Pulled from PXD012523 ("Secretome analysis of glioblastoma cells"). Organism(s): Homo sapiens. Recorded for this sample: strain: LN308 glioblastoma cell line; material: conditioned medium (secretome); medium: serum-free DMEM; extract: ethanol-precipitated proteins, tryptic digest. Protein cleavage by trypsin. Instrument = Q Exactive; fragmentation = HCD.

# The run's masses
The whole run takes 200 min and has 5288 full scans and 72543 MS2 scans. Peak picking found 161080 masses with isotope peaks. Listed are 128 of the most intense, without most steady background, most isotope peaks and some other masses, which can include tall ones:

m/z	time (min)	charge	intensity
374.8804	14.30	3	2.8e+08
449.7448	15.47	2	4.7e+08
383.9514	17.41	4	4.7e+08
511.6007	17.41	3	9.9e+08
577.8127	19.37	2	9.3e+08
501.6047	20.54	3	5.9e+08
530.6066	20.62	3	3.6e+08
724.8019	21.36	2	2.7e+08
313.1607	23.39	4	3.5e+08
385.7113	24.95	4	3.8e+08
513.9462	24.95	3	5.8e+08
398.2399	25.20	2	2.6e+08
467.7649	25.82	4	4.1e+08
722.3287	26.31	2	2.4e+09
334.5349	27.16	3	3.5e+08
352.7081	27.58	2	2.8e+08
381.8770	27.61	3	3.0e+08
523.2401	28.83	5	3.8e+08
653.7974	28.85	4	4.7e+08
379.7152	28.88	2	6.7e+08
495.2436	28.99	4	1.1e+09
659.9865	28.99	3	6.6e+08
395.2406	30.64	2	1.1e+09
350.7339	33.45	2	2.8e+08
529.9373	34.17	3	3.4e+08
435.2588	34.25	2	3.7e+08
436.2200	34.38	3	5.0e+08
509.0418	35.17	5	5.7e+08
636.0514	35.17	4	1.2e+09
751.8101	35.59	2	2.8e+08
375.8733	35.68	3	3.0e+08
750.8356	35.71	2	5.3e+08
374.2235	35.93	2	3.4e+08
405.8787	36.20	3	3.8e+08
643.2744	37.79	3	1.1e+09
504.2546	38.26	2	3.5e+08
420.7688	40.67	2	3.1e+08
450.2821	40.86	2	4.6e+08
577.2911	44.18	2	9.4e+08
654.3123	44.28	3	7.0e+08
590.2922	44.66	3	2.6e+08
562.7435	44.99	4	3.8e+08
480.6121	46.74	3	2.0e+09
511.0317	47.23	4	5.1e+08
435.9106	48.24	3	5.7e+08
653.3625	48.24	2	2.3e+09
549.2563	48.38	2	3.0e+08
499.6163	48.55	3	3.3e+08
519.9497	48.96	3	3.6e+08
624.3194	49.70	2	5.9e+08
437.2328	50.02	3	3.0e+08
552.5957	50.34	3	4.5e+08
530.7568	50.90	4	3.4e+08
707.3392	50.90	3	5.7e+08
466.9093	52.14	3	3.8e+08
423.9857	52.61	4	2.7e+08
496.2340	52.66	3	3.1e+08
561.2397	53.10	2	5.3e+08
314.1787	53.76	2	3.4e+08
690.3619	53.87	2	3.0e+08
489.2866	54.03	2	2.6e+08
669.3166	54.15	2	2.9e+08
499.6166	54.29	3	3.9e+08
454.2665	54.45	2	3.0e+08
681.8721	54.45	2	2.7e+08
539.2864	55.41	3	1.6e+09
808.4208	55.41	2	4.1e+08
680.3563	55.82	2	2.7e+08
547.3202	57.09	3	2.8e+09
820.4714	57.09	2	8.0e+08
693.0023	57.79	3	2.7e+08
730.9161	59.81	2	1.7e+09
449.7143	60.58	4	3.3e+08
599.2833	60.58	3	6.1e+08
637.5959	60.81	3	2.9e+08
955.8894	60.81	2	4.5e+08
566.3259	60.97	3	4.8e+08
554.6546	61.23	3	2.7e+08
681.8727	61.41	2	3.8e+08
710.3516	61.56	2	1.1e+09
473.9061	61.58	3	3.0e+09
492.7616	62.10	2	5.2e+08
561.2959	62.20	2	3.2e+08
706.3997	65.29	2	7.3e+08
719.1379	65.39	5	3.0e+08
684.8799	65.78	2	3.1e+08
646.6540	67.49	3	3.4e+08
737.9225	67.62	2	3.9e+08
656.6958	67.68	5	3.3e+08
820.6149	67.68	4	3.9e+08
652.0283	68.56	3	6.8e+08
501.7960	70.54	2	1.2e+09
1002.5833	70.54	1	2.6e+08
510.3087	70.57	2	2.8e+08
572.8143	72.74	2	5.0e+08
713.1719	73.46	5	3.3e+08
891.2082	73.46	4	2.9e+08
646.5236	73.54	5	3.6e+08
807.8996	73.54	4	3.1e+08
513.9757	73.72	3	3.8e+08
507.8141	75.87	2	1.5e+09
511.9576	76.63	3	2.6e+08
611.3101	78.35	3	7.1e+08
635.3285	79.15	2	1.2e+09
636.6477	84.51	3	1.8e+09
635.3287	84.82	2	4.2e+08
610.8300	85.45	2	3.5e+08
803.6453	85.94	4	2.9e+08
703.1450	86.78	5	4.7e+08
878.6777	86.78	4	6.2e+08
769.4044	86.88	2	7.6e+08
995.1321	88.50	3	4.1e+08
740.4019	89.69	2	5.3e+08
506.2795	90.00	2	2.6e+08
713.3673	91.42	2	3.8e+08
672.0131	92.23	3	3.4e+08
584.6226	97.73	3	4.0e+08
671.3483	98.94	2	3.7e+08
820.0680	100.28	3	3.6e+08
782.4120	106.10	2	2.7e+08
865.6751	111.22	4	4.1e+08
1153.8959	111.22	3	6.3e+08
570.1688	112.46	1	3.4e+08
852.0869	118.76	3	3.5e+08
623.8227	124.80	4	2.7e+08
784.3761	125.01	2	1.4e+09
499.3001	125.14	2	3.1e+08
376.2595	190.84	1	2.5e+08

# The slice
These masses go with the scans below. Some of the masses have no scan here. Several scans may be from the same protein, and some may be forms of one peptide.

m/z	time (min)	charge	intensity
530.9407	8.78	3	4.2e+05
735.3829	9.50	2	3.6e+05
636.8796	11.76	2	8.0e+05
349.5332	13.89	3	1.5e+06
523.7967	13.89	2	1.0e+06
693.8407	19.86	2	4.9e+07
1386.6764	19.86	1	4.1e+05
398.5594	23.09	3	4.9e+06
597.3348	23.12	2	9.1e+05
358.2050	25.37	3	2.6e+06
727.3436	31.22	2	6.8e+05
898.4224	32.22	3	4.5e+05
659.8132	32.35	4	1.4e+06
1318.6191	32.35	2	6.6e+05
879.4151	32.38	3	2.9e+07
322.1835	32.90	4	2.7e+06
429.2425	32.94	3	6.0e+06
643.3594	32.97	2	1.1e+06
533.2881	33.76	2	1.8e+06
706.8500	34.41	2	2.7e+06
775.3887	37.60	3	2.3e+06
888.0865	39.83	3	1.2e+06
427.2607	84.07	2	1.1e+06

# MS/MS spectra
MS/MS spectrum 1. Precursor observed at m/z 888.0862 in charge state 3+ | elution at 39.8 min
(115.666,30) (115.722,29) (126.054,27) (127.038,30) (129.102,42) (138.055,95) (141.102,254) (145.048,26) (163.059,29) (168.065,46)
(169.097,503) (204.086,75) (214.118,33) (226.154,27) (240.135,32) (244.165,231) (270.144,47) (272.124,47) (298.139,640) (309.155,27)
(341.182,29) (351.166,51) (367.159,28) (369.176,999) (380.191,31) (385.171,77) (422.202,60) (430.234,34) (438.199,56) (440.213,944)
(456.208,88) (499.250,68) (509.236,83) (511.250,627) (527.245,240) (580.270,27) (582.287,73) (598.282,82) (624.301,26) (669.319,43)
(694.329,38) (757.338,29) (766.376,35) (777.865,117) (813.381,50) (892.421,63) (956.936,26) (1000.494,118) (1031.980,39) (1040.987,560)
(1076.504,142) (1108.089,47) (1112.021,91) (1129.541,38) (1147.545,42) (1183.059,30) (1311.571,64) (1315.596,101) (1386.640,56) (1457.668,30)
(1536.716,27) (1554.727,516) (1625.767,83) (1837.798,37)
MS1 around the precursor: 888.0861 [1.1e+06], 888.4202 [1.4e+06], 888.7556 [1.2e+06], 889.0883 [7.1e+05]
Likeliest peptide: [Delta:H(2)C(2)]-AAEAAAAPAESAAPAAGEEPSKEEGEPK [0.90]
Source protein: Brain acid soluble protein 1 (BASP1, P80723)
Matched peaks: 244.165 is y2; 430.234 is y4; 1000.494 is y9; 1129.541 is y10; 1315.596 is y12; 1386.640 is y13; 1457.668 is y14; 1554.727 is y15; 777.865 is y15++; 1625.767 is y16; 813.381 is y16++; 892.421 is y18++; 956.936 is y19++; 1040.987 is y21++; 1076.504 is y22++; 1112.021 is y23++; 1147.545 is y24++; 1183.059 is y25++; 169.097 is b2; 298.139 is b3; 369.176 is b4; 440.213 is b5; 511.250 is b6; 582.287 is b7; 129.102 is y1-H2O; 226.154 is y2-H2O; 1536.716 is y15-H2O; 1031.980 is y21-H2O++; 351.166 is b4-H2O; 422.202 is b5-H2O; 141.102 is a2; 270.144 is a3; 341.182 is a4; 214.118 is int(AAA); 240.135 is int(AAP); 272.124 is int(AEA); 385.171 is int(PAES); 456.208 is int(PAESA); 527.245 is int(PAESAA)

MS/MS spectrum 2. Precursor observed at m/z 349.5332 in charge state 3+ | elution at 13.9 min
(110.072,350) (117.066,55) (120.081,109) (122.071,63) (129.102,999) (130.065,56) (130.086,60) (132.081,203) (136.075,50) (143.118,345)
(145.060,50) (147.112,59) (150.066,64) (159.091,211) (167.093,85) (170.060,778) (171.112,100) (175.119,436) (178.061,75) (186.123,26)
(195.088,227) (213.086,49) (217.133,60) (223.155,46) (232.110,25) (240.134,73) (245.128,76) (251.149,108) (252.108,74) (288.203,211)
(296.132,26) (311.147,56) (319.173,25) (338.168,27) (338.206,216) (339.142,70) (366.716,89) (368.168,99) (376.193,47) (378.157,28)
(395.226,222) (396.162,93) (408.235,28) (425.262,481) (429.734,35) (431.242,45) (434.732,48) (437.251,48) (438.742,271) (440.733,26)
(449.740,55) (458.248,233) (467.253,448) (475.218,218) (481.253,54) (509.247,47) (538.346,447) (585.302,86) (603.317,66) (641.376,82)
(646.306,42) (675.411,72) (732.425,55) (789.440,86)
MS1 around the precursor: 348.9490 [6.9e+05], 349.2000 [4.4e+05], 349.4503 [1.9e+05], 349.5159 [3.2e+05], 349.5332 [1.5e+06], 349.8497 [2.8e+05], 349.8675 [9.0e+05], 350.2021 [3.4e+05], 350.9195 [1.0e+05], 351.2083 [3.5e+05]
Likeliest peptide: LGSGGHLHLR [0.99]
Source protein: Growth/differentiation factor 15 (GDF15, Q99988)
Matched peaks: 175.119 is y1; 288.203 is y2; 425.262 is y3; 538.346 is y4; 338.206 is y5++; 732.425 is y6; 366.716 is y6++; 789.440 is y7; 395.226 is y7++; 438.742 is y8++; 467.253 is y9++; 171.112 is b2; 509.247 is b6; 408.235 is y3-NH3; 429.734 is y8-H2O++; 458.248 is y9-H2O++; 240.134 is b3-H2O; 143.118 is a2; 481.253 is a6; 117.066 is int(GS-CO); 145.060 is int(GS); 167.093 is int(GH-CO); 195.088 is int(GH); 223.155 is int(HL-CO); 251.149 is int(HL); 252.108 is int(GGH); 339.142 is int(SGGH); 110.072 is immonium H

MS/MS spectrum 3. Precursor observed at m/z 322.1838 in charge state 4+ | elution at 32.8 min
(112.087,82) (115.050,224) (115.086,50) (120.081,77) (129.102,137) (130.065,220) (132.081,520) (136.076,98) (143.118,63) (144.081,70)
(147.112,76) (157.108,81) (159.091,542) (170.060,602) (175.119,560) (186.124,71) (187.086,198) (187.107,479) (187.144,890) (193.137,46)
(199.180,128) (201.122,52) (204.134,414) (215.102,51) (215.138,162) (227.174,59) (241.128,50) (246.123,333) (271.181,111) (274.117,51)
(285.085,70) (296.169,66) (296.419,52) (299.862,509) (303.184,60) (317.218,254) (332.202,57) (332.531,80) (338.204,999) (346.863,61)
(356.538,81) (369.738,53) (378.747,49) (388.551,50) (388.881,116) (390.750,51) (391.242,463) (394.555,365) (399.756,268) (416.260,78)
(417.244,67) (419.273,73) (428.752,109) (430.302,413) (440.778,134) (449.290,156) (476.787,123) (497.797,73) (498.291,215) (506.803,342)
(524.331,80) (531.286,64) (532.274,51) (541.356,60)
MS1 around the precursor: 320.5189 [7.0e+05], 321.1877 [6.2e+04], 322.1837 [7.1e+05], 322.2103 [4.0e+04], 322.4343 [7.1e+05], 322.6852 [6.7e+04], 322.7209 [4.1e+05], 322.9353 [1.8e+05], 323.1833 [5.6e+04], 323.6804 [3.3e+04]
Likeliest peptide: SWDVTRPLRR [0.98]
Source protein: Growth/differentiation factor 15 (GDF15, Q99988)
Matched peaks: 175.119 is y1; 541.356 is y4; 271.181 is y4++; 399.756 is y6++; 449.290 is y7++; 299.862 is y7+++; 506.803 is y8++; 338.204 is y8+++; 274.117 is b2; 157.108 is y1-H2O; 524.331 is y4-NH3; 390.750 is y6-H2O++; 391.242 is y6-NH3++; 440.778 is y7-NH3++; 497.797 is y8-H2O++; 498.291 is y8-NH3++; 246.123 is a2; 187.107 is int(DV-CO); 201.122 is int(VT); 215.102 is int(DV); 112.087 is immonium R-NH3; 159.091 is immonium W

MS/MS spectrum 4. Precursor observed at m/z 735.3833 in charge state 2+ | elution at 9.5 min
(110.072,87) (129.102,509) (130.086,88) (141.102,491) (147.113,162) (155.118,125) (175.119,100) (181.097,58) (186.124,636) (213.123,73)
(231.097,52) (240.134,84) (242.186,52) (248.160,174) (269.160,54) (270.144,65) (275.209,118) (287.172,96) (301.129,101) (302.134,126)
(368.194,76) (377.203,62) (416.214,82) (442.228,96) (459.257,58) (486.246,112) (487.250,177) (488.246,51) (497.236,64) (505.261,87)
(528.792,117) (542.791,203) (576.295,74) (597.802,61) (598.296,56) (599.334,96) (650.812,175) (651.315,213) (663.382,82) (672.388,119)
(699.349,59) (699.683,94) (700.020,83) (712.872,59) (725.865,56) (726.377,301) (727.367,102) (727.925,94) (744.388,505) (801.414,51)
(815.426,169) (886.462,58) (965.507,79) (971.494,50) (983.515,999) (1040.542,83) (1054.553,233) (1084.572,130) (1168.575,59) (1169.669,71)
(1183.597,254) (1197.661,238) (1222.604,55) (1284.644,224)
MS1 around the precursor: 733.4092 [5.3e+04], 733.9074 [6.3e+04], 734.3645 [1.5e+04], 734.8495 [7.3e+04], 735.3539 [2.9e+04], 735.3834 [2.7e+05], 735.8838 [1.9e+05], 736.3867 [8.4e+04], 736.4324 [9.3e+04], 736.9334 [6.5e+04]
Likeliest peptide: [Carbamidomethyl]-KTEAPAAPAAQETK [0.70]; K[Carbamidomethyl]TEAPAAPAAQETK [0.20]
Source protein: Brain acid soluble protein 1 (BASP1, P80723)
Matched peaks, taking the likeliest candidate: 147.113 is y1; 248.160 is y2; 377.203 is y3; 505.261 is y4; 576.295 is y5; 744.388 is y7; 815.426 is y8; 886.462 is y9; 983.515 is y10; 1054.553 is y11; 1183.597 is y12; 1284.644 is y13; 186.124 is b1; 287.172 is b2; 416.214 is b3; 487.250 is b4; 726.377 is b7; 965.507 is b10; 1222.604 is b12; 129.102 is y1-H2O; 130.086 is y1-NH3; 727.367 is y7-NH3; 269.160 is b2-H2O; 270.144 is b2-NH3; 459.257 is a4; 231.097 is int(TE); 240.134 is int(APA); 302.134 is int(TEA); 368.194 is int(PAAQ); 497.236 is int(PAAQE)

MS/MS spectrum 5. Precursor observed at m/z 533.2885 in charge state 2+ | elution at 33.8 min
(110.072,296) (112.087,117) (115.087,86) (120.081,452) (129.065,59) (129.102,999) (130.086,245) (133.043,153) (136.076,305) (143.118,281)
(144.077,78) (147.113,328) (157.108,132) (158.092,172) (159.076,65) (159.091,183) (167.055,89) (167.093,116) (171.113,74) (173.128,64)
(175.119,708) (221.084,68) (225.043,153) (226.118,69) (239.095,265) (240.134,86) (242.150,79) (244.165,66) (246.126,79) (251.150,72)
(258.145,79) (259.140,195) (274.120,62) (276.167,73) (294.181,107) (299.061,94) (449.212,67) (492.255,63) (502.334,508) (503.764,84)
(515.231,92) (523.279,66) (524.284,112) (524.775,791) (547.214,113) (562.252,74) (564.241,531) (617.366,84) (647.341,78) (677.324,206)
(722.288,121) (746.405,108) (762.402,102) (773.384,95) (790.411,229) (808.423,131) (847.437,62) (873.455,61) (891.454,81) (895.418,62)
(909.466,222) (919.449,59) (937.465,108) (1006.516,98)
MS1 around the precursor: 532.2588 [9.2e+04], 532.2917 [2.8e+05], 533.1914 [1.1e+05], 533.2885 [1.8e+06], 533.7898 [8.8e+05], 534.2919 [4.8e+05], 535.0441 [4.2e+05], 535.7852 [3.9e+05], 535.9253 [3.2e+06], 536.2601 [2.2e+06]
Likeliest peptide: RYEDLLTR [0.99]
Source protein: Growth/differentiation factor 15 (GDF15, Q99988)
Matched peaks: 175.119 is y1; 276.167 is y2; 502.334 is y4; 617.366 is y5; 746.405 is y6; 909.466 is y7; 449.212 is b3; 564.241 is b4; 677.324 is b5; 790.411 is b6; 891.454 is b7; 157.108 is y1-H2O; 158.092 is y1-NH3; 259.140 is y2-NH3; 547.214 is b4-NH3; 773.384 is b6-NH3; 873.455 is b7-H2O; 524.284 is precursor-H2O++; 524.775 is precursor-NH3++; 112.087 is immonium R-NH3; 136.076 is immonium Y

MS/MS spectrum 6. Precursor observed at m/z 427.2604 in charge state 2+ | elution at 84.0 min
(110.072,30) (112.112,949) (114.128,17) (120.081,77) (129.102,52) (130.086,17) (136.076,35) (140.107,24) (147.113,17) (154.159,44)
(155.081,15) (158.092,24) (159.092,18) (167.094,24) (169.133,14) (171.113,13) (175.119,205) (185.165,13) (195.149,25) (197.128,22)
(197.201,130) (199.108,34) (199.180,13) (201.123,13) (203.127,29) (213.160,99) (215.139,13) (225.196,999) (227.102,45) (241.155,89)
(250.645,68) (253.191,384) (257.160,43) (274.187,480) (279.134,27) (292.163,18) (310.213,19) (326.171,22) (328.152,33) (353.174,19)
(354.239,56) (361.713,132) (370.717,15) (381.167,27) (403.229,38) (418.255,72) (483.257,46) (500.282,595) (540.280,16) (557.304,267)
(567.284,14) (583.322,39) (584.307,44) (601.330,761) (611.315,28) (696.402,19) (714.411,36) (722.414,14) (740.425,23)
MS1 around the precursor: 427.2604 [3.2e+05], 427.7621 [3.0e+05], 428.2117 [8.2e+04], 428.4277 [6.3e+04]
Likeliest peptide: [Delta:H(2)C(2)]-ILTPEVR [0.85]; something unlisted [0.15]
Source protein: Growth/differentiation factor 15 (GDF15, Q99988)
Matched peaks: 175.119 is y1; 274.187 is y2; 403.229 is y3; 500.282 is y4; 250.645 is y4++; 601.330 is y5; 714.411 is y6; 140.107 is b1; 253.191 is b2; 354.239 is b3; 158.092 is y1-NH3; 257.160 is y2-NH3; 483.257 is y4-NH3; 583.322 is y5-H2O; 584.307 is y5-NH3; 292.163 is y5-H2O++; 696.402 is y6-H2O; 112.112 is a1; 225.196 is a2; 418.255 is precursor-H2O++; 171.113 is int(TP-CO); 197.128 is int(LT-H2O); 199.108 is int(TP); 215.139 is int(LT); 227.102 is int(PE); 326.171 is int(PEV); 328.152 is int(TPE)

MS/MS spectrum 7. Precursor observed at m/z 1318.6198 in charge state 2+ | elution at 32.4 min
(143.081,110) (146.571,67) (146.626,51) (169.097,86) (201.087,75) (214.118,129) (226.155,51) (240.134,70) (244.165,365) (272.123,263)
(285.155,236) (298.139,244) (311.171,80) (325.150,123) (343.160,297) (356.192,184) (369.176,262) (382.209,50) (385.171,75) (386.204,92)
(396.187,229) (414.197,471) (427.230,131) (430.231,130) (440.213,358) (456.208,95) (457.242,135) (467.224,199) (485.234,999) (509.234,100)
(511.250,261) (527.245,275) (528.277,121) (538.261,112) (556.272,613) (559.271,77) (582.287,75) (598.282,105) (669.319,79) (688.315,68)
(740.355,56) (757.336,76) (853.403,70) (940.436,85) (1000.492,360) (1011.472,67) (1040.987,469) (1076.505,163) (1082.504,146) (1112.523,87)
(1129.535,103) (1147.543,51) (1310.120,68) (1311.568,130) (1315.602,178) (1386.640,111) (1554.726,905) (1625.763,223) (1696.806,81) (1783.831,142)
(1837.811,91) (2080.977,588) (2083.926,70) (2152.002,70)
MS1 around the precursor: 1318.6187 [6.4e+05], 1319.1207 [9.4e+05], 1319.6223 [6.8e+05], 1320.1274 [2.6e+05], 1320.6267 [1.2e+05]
Against scan 1, this peptide measures about 26.01 Da lighter. Recurring here: that scan's y10, y12, y13, y15, y16, y21++, y22++ and y24++. Shifted by that mass: that scan's b2 to 143.081, b3 to 272.123, b4 to 343.160, b5 to 414.197, b6 to 485.234.
Likeliest peptide: AAEAAAAPAESAAPAAGEEPSKEEGEPK [0.99]
Source protein: Brain acid soluble protein 1 (BASP1, P80723)
Matched peaks: 244.165 is y2; 430.231 is y4; 559.271 is y5; 688.315 is y6; 1000.492 is y9; 1129.535 is y10; 1315.602 is y12; 1386.640 is y13; 1554.726 is y15; 1625.763 is y16; 1696.806 is y17; 1783.831 is y18; 2080.977 is y21; 1040.987 is y21++; 2152.002 is y22; 1076.505 is y22++; 1147.543 is y24++; 143.081 is b2; 272.123 is b3; 343.160 is b4; 414.197 is b5; 485.234 is b6; 556.272 is b7; 853.403 is b10; 940.436 is b11; 1011.472 is b12; 1082.504 is b13; 226.155 is y2-H2O; 325.150 is b4-H2O; 396.187 is b5-H2O; 467.224 is b6-H2O; 538.261 is b7-H2O; 386.204 is a5; 457.242 is a6; 528.277 is a7; 169.097 is int(AP); 201.087 is int(AE); 214.118 is int(AAA); 240.134 is int(AAP); 285.155 is int(AAAA); 298.139 is int(PAE); 311.171 is int(AAAP); 369.176 is int(APAE); 385.171 is int(PAES); 456.208 is int(PAESA); 527.245 is int(PAESAA)

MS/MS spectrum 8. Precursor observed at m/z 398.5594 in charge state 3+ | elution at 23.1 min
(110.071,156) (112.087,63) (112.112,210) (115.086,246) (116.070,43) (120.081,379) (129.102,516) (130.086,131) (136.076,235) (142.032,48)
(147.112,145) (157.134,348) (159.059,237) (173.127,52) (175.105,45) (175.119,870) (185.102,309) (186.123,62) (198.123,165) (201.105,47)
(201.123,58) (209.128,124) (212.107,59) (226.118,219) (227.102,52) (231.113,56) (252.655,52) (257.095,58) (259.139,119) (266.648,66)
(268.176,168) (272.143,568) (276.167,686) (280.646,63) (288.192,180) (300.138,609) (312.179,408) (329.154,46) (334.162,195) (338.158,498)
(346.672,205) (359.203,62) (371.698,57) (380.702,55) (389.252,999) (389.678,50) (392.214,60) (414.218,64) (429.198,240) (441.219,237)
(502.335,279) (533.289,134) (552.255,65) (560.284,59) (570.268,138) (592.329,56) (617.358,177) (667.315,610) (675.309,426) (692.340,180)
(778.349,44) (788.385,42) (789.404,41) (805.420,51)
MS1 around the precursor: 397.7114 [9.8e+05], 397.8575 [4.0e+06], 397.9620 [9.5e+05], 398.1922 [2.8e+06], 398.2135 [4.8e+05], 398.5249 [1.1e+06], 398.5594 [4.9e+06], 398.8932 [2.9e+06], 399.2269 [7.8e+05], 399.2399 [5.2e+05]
Compared with scan 5, the neutral mass is about 128.09 Da heavier. Shared peaks include that scan's y1, y2, y4 and y5. Moved by the same mass: scan 5's b4 to 692.340 (b5 here), b5 to 805.420 (b6 here).
Likeliest peptide: KRYEDLLTR [0.99]
Source protein: Growth/differentiation factor 15 (GDF15, Q99988)
Matched peaks: 175.119 is y1; 276.167 is y2; 389.252 is y3; 502.335 is y4; 617.358 is y5; 533.289 is y8++; 692.340 is b5; 346.672 is b5++; 805.420 is b6; 259.139 is y2-NH3; 186.123 is y3-H2O++; 268.176 is b2-NH3; 560.284 is b4-NH3; 280.646 is b4-NH3++; 675.309 is b5-NH3; 338.158 is b5-NH3++; 112.087 is immonium R-NH3; 136.076 is immonium Y

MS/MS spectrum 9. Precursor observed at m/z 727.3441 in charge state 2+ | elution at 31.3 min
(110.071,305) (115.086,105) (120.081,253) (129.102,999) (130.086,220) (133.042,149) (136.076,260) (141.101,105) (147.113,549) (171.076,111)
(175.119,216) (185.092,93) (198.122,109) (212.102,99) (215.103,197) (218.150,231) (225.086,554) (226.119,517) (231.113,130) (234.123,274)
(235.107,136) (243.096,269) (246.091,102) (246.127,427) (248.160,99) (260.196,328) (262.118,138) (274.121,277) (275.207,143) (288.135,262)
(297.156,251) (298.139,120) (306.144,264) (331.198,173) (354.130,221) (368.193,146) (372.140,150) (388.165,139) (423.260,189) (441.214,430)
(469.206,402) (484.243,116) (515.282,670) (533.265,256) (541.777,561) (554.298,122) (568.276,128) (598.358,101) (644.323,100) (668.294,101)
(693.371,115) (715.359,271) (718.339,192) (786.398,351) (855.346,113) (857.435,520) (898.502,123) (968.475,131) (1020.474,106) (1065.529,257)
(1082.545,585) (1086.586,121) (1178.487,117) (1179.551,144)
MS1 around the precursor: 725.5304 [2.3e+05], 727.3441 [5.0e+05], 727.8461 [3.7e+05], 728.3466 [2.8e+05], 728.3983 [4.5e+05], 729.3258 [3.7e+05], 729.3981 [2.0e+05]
Likeliest peptide: [Delta:H(2)C(2)]-ESEPQAAAEPAEAK [0.85]; something unlisted [0.15]
Source protein: Brain acid soluble protein 1 (BASP1, P80723)
Matched peaks: 147.113 is y1; 218.150 is y2; 515.282 is y5; 644.323 is y6; 715.359 is y7; 786.398 is y8; 857.435 is y9; 1082.545 is y11; 541.777 is y11++; 243.096 is b2; 372.140 is b3; 668.294 is b6; 129.102 is y1-H2O; 130.086 is y1-NH3; 968.475 is y10-NH3; 484.243 is y10-H2O++; 1065.529 is y11-NH3; 533.265 is y11-NH3++; 225.086 is b2-H2O; 354.130 is b3-H2O; 215.103 is a2; 718.339 is precursor-H2O++; 198.122 is int(PQ-CO); 226.119 is int(PQ); 297.156 is int(PQA); 298.139 is int(AEP); 368.193 is int(PQAA); 568.276 is int(PQAAAE)

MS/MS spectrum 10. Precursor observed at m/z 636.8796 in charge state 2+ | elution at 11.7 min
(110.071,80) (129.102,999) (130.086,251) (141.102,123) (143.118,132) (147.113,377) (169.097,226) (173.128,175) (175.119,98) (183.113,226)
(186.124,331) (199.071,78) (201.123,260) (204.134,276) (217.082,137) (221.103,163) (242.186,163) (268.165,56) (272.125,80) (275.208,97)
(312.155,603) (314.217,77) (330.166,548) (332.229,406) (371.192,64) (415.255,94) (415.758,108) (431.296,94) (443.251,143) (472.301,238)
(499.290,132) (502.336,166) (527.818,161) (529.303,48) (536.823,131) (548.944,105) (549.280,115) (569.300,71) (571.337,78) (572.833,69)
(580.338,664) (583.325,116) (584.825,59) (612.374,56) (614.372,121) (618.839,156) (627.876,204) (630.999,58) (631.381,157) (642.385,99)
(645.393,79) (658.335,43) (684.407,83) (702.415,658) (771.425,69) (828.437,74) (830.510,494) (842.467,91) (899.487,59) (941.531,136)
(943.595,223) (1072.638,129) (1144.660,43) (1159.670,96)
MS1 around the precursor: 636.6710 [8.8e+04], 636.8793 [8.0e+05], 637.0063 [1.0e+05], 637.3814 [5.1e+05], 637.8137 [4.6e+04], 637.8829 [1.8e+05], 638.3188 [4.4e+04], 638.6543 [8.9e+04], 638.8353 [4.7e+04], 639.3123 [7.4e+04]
Likeliest peptide: LTGLQDISIGKK [0.80]; something unlisted [0.20]
Source protein: Zinc finger protein 445 (ZNF445, P59923), if the peptide is right
Matched peaks: 147.113 is y1; 275.208 is y2; 332.229 is y3; 1159.670 is y11; 580.338 is y11++; 941.531 is b9; 129.102 is y1-H2O; 130.086 is y1-NH3; 314.217 is y3-H2O; 571.337 is y11-H2O++; 627.876 is precursor-H2O++

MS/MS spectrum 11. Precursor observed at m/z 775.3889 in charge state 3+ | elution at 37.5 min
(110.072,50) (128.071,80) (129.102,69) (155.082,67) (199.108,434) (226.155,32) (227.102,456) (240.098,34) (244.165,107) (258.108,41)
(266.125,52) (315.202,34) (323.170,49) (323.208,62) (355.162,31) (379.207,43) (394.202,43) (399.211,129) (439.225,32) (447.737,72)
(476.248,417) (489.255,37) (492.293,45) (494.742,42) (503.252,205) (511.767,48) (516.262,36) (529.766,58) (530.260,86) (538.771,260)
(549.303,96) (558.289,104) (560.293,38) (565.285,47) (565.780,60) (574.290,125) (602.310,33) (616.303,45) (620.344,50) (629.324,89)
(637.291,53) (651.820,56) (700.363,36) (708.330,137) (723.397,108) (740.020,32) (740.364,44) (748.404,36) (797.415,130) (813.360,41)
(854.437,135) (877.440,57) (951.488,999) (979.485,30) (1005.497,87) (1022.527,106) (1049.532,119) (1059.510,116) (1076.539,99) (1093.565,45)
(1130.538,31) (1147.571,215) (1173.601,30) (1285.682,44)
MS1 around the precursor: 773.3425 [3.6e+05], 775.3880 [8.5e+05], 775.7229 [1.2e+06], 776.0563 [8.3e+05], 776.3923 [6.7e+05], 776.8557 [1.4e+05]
Likeliest peptide: [Delta:H(2)C(2)]-AEPPKAPEQEQAAPGPAAGGEAPK [0.85]; something unlisted [0.15]
Source protein: Brain acid soluble protein 1 (BASP1, P80723)
Matched peaks: 244.165 is y2; 315.202 is y3; 558.289 is y6; 629.324 is y7; 700.363 is y8; 797.415 is y9; 399.211 is y9++; 854.437 is y10; 951.488 is y11; 476.248 is y11++; 1022.527 is y12; 511.767 is y12++; 1093.565 is y13; 1049.532 is y22++; 227.102 is b2; 549.303 is b5; 620.344 is b6; 616.303 is b11++; 651.820 is b12++; 129.102 is y1-H2O; 226.155 is y2-H2O; 503.252 is y12-NH3++; 1076.539 is y13-NH3; 538.771 is y13-NH3++; 602.310 is y14-H2O++; 199.108 is a2; 155.082 is int(PG); 240.098 is int(EQ-H2O); 258.108 is int(EQ); 323.170 is int(APGP); 323.208 is int(PPK); 355.162 is int(PEQ)

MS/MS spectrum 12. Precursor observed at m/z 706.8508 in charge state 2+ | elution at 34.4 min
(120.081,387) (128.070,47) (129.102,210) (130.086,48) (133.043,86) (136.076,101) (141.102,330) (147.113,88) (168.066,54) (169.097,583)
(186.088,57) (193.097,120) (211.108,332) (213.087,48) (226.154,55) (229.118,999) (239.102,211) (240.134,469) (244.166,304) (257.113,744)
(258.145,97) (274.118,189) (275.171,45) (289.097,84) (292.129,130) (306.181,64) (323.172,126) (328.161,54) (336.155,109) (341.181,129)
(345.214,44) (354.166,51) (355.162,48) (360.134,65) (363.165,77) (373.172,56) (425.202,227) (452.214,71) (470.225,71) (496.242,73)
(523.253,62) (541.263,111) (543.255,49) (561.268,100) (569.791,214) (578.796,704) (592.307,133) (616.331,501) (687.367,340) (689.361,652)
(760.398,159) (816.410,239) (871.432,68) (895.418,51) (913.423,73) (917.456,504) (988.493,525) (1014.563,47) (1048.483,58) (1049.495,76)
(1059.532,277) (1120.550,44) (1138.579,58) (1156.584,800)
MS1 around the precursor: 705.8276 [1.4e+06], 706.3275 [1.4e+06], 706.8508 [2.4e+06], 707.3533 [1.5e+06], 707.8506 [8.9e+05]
Likeliest peptide: [Delta:H(2)C(2)]-ETPAATEAPSSTPK [0.85]; something unlisted [0.15]
Source protein: Brain acid soluble protein 1 (BASP1, P80723)
Matched peaks: 147.113 is y1; 244.166 is y2; 345.214 is y3; 616.331 is y6; 687.367 is y7; 816.410 is y8; 917.456 is y9; 988.493 is y10; 1059.532 is y11; 1156.584 is y12; 578.796 is y12++; 257.113 is b2; 354.166 is b3; 425.202 is b4; 496.242 is b5; 129.102 is y1-H2O; 130.086 is y1-NH3; 226.154 is y2-H2O; 1138.579 is y12-H2O; 569.791 is y12-H2O++; 239.102 is b2-H2O; 336.155 is b3-H2O; 128.070 is a1; 229.118 is a2; 141.102 is int(PA-CO); 169.097 is int(PA); 240.134 is int(PAA); 341.181 is int(TPAA); 373.172 is int(AATE); 470.225 is int(PAATE); 541.263 is int(PAATEA)

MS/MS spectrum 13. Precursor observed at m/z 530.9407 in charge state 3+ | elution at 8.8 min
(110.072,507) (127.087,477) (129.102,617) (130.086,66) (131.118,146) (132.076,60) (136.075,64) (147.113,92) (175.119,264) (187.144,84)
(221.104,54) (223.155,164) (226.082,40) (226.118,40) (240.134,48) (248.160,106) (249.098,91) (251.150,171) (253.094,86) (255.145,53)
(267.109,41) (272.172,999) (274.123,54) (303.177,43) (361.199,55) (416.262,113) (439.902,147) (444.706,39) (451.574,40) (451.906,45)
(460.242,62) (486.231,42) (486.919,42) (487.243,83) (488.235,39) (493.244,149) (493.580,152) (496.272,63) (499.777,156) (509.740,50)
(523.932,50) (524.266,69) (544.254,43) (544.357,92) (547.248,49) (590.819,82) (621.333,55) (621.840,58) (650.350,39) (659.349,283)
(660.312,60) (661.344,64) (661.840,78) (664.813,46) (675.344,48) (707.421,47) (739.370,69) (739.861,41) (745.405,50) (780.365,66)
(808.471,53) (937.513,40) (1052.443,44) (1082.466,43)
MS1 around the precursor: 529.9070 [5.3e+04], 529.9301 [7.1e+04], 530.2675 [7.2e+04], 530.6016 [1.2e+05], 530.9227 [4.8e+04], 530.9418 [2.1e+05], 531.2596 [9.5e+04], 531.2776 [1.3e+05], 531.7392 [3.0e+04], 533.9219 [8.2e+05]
Likeliest peptide: LC[Carbamidomethyl]HDKETYKLQR [0.99]
Source protein: Integral membrane protein 2B (ITM2B, Q9Y287)
Matched peaks: 175.119 is y1; 303.177 is y2; 416.262 is y3; 544.357 is y4; 707.421 is y5; 808.471 is y6; 937.513 is y7; 590.819 is y9++; 659.349 is y10++; 439.902 is y10+++; 739.370 is y11++; 493.244 is y11+++; 274.123 is b2; 650.350 is y10-H2O++; 110.072 is immonium H; 136.075 is immonium Y; 493.580 is y11+++ 13C

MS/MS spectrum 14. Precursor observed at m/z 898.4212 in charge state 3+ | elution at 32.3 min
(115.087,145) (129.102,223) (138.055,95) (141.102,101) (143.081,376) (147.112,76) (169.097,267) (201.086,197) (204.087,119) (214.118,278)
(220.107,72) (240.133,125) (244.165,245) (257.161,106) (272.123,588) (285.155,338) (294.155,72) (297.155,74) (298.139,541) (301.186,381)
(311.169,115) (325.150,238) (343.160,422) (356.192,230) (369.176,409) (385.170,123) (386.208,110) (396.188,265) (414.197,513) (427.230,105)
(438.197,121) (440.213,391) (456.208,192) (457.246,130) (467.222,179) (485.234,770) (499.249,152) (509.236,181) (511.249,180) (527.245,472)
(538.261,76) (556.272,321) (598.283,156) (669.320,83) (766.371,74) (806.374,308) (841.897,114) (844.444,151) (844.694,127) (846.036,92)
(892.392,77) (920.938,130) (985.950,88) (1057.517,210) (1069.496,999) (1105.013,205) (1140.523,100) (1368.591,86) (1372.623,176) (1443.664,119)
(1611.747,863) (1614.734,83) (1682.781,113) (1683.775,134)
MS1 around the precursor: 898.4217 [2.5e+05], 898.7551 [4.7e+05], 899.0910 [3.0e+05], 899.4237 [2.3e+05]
Likeliest peptide: AAEAAAAPAESAAPAAGEEPSKEEGE[Carbamidomethyl]PK [0.25]; AAEAAAAPAESAAPAAGEEPSKEE[Carbamidomethyl]GEPK [0.20]; AAEAAAAPAESAAPAAGEEPSK[Carbamidomethyl]EEGEPK [0.15]; AAEAAAAPAESAAPAAGEEPSKE[Carbamidomethyl]EGEPK [0.05]; something unlisted [0.35]
Source protein: Brain acid soluble protein 1 (BASP1, P80723), if the peptide is right
Matched peaks, taking the likeliest candidate: 147.112 is y1; 244.165 is y2; 1057.517 is y9; 1372.623 is y12; 1443.664 is y13; 1611.747 is y15; 806.374 is y15++; 1682.781 is y16; 841.897 is y16++; 920.938 is y18++; 1069.496 is y21++; 1105.013 is y22++; 1140.523 is y23++; 143.081 is b2; 272.123 is b3; 343.160 is b4; 414.197 is b5; 485.234 is b6; 556.272 is b7; 129.102 is y1-H2O; 598.283 is y5-H2O; 325.150 is b4-H2O; 396.188 is b5-H2O; 467.222 is b6-H2O; 538.261 is b7-H2O; 115.087 is a2; 141.102 is int(AP-CO); 169.097 is int(AP); 201.086 is int(AE); 214.118 is int(AAA); 240.133 is int(AAP); 285.155 is int(AAAA); 297.155 is int(PAAG); 298.139 is int(PAE); 311.169 is int(AAAP); 369.176 is int(APAE); 385.170 is int(PAES); 456.208 is int(PAESA); 527.245 is int(PAESAA); 1683.775 is y16 13C

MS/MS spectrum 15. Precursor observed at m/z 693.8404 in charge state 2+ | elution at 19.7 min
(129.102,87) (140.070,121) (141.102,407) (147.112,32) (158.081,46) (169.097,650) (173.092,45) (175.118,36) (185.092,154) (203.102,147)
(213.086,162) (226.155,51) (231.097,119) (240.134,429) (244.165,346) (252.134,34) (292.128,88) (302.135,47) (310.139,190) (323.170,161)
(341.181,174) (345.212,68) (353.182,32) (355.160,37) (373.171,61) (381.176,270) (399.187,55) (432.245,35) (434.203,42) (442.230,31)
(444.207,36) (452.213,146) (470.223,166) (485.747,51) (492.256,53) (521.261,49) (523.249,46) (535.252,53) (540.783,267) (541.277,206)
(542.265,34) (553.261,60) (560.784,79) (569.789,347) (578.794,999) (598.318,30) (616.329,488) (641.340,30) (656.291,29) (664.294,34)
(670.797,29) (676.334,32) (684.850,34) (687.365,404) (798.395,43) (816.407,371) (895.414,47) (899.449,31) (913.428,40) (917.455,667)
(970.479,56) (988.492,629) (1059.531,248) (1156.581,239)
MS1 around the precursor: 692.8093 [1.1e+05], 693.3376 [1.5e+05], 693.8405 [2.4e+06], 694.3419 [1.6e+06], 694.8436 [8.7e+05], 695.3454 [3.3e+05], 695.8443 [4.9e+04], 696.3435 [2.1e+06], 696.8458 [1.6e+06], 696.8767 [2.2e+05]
Compared with scan 12, the neutral mass is about 26.02 Da lighter. Recurring here: that scan's y6, y7, y8, y9, y10, y11, y12 and y12++. Moved by the same mass: scan 12's b2 to 231.097, b4 to 399.187, b5 to 470.223.
Likeliest peptide: ETPAATEAPSSTPK [0.99]
Source protein: Brain acid soluble protein 1 (BASP1, P80723)
Matched peaks: 147.112 is y1; 244.165 is y2; 345.212 is y3; 432.245 is y4; 616.329 is y6; 687.365 is y7; 816.407 is y8; 917.455 is y9; 988.492 is y10; 1059.531 is y11; 1156.581 is y12; 578.794 is y12++; 231.097 is b2; 399.187 is b4; 470.223 is b5; 129.102 is y1-H2O; 226.155 is y2-H2O; 598.318 is y6-H2O; 798.395 is y8-H2O; 899.449 is y9-H2O; 970.479 is y10-H2O; 485.747 is y10-H2O++; 521.261 is y11-H2O++; 569.789 is y12-H2O++; 213.086 is b2-H2O; 310.139 is b3-H2O; 381.176 is b4-H2O; 452.213 is b5-H2O; 553.261 is b6-H2O; 203.102 is a2; 442.230 is a5; 141.102 is int(PA-CO); 169.097 is int(PA); 173.092 is int(AT); 185.092 is int(PS); 240.134 is int(PAA); 302.135 is int(ATE); 341.181 is int(TPAA); 373.171 is int(AATE)

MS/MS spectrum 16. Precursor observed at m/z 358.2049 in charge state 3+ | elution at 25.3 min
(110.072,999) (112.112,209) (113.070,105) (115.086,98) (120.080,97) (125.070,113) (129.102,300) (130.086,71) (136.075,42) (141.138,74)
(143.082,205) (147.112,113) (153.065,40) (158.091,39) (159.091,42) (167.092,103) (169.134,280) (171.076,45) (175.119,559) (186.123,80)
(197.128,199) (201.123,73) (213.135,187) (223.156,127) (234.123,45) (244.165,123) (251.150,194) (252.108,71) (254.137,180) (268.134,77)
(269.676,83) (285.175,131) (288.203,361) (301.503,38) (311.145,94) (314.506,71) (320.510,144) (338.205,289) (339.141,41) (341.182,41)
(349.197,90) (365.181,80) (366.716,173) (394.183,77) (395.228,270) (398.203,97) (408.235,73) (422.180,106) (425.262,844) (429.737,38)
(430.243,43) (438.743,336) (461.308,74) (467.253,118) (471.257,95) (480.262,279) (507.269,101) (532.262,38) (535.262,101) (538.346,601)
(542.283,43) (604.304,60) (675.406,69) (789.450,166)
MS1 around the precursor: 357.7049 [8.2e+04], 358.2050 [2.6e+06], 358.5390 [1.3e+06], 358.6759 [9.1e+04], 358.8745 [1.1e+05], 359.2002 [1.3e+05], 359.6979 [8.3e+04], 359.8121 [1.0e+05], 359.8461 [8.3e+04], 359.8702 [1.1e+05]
Relative to scan 2, the neutral mass is about 26.02 Da heavier. Shared peaks include that scan's y3, y4, y5++, y6++, y7, y7++, y8++ and y9++. Shifted by that mass: scan 2's b2 to 197.128, b6 to 535.262.
Likeliest peptide: [Delta:H(2)C(2)]-LGSGGHLHLR [0.90]
Source protein: Growth/differentiation factor 15 (GDF15, Q99988)
Matched peaks: 175.119 is y1; 288.203 is y2; 425.262 is y3; 213.135 is y3++; 538.346 is y4; 269.676 is y4++; 675.406 is y5; 338.205 is y5++; 366.716 is y6++; 789.450 is y7; 395.228 is y7++; 438.743 is y8++; 467.253 is y9++; 197.128 is b2; 341.182 is b4; 398.203 is b5; 535.262 is b6; 268.134 is b6++; 158.091 is y1-NH3; 408.235 is y3-NH3; 429.737 is y8-H2O++; 112.112 is a1; 169.134 is a2; 507.269 is a6; 223.156 is int(HL-CO); 251.150 is int(HL); 252.108 is int(GGH); 339.141 is int(SGGH); 110.072 is immonium H

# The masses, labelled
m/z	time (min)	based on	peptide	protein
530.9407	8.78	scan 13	LC[Carbamidomethyl]HDKETYKLQR	ITM2B
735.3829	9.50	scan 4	[Carbamidomethyl]-KTEAPAAPAAQETK (site uncertain)	BASP1
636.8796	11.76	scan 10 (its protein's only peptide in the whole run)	LTGLQDISIGKK (uncertain)	ZNF445, if the peptide is right (rests on one peptide)
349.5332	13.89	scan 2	LGSGGHLHLR	GDF15
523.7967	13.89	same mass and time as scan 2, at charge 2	LGSGGHLHLR	GDF15
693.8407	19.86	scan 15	ETPAATEAPSSTPK	BASP1
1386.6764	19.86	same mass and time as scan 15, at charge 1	ETPAATEAPSSTPK	BASP1
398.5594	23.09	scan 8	KRYEDLLTR	GDF15
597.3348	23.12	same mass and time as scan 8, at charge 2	KRYEDLLTR	GDF15
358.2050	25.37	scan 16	[Delta:H(2)C(2)]-LGSGGHLHLR	GDF15
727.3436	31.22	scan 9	[Delta:H(2)C(2)]-ESEPQAAAEPAEAK	BASP1
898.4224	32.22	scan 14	AAEAAAAPAESAAPAAGEEPSKEEGE[Carbamidomethyl]PK (only a guess)	BASP1, if the peptide is right
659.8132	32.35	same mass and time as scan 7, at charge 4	AAEAAAAPAESAAPAAGEEPSKEEGEPK	BASP1
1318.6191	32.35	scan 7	AAEAAAAPAESAAPAAGEEPSKEEGEPK	BASP1
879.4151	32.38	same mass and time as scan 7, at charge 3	AAEAAAAPAESAAPAAGEEPSKEEGEPK	BASP1
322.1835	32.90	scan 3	SWDVTRPLRR	GDF15
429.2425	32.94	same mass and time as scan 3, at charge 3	SWDVTRPLRR	GDF15
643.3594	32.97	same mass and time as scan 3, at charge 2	SWDVTRPLRR	GDF15
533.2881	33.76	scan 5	RYEDLLTR	GDF15
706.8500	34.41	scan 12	[Delta:H(2)C(2)]-ETPAATEAPSSTPK	BASP1
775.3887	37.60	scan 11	[Delta:H(2)C(2)]-AEPPKAPEQEQAAPGPAAGGEAPK	BASP1
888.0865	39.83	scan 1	[Delta:H(2)C(2)]-AAEAAAAPAESAAPAAGEEPSKEEGEPK	BASP1
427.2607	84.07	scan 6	[Delta:H(2)C(2)]-ILTPEVR	GDF15

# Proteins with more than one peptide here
- Scans 1, 4, 7, 9, 11, 12 and 15: 5 peptides of Brain acid soluble protein 1 (BASP1, P80723). These scans cover residues 39-52, 98-163 and 185-198 of its 227 residues. Scan 14 may belong here too.
- Scans 2, 3, 5, 6, 8 and 16: 5 peptides of Growth/differentiation factor 15 (GDF15, Q99988). These scans cover residues 58-66, 88-104 and 134-143 of its 308 residues.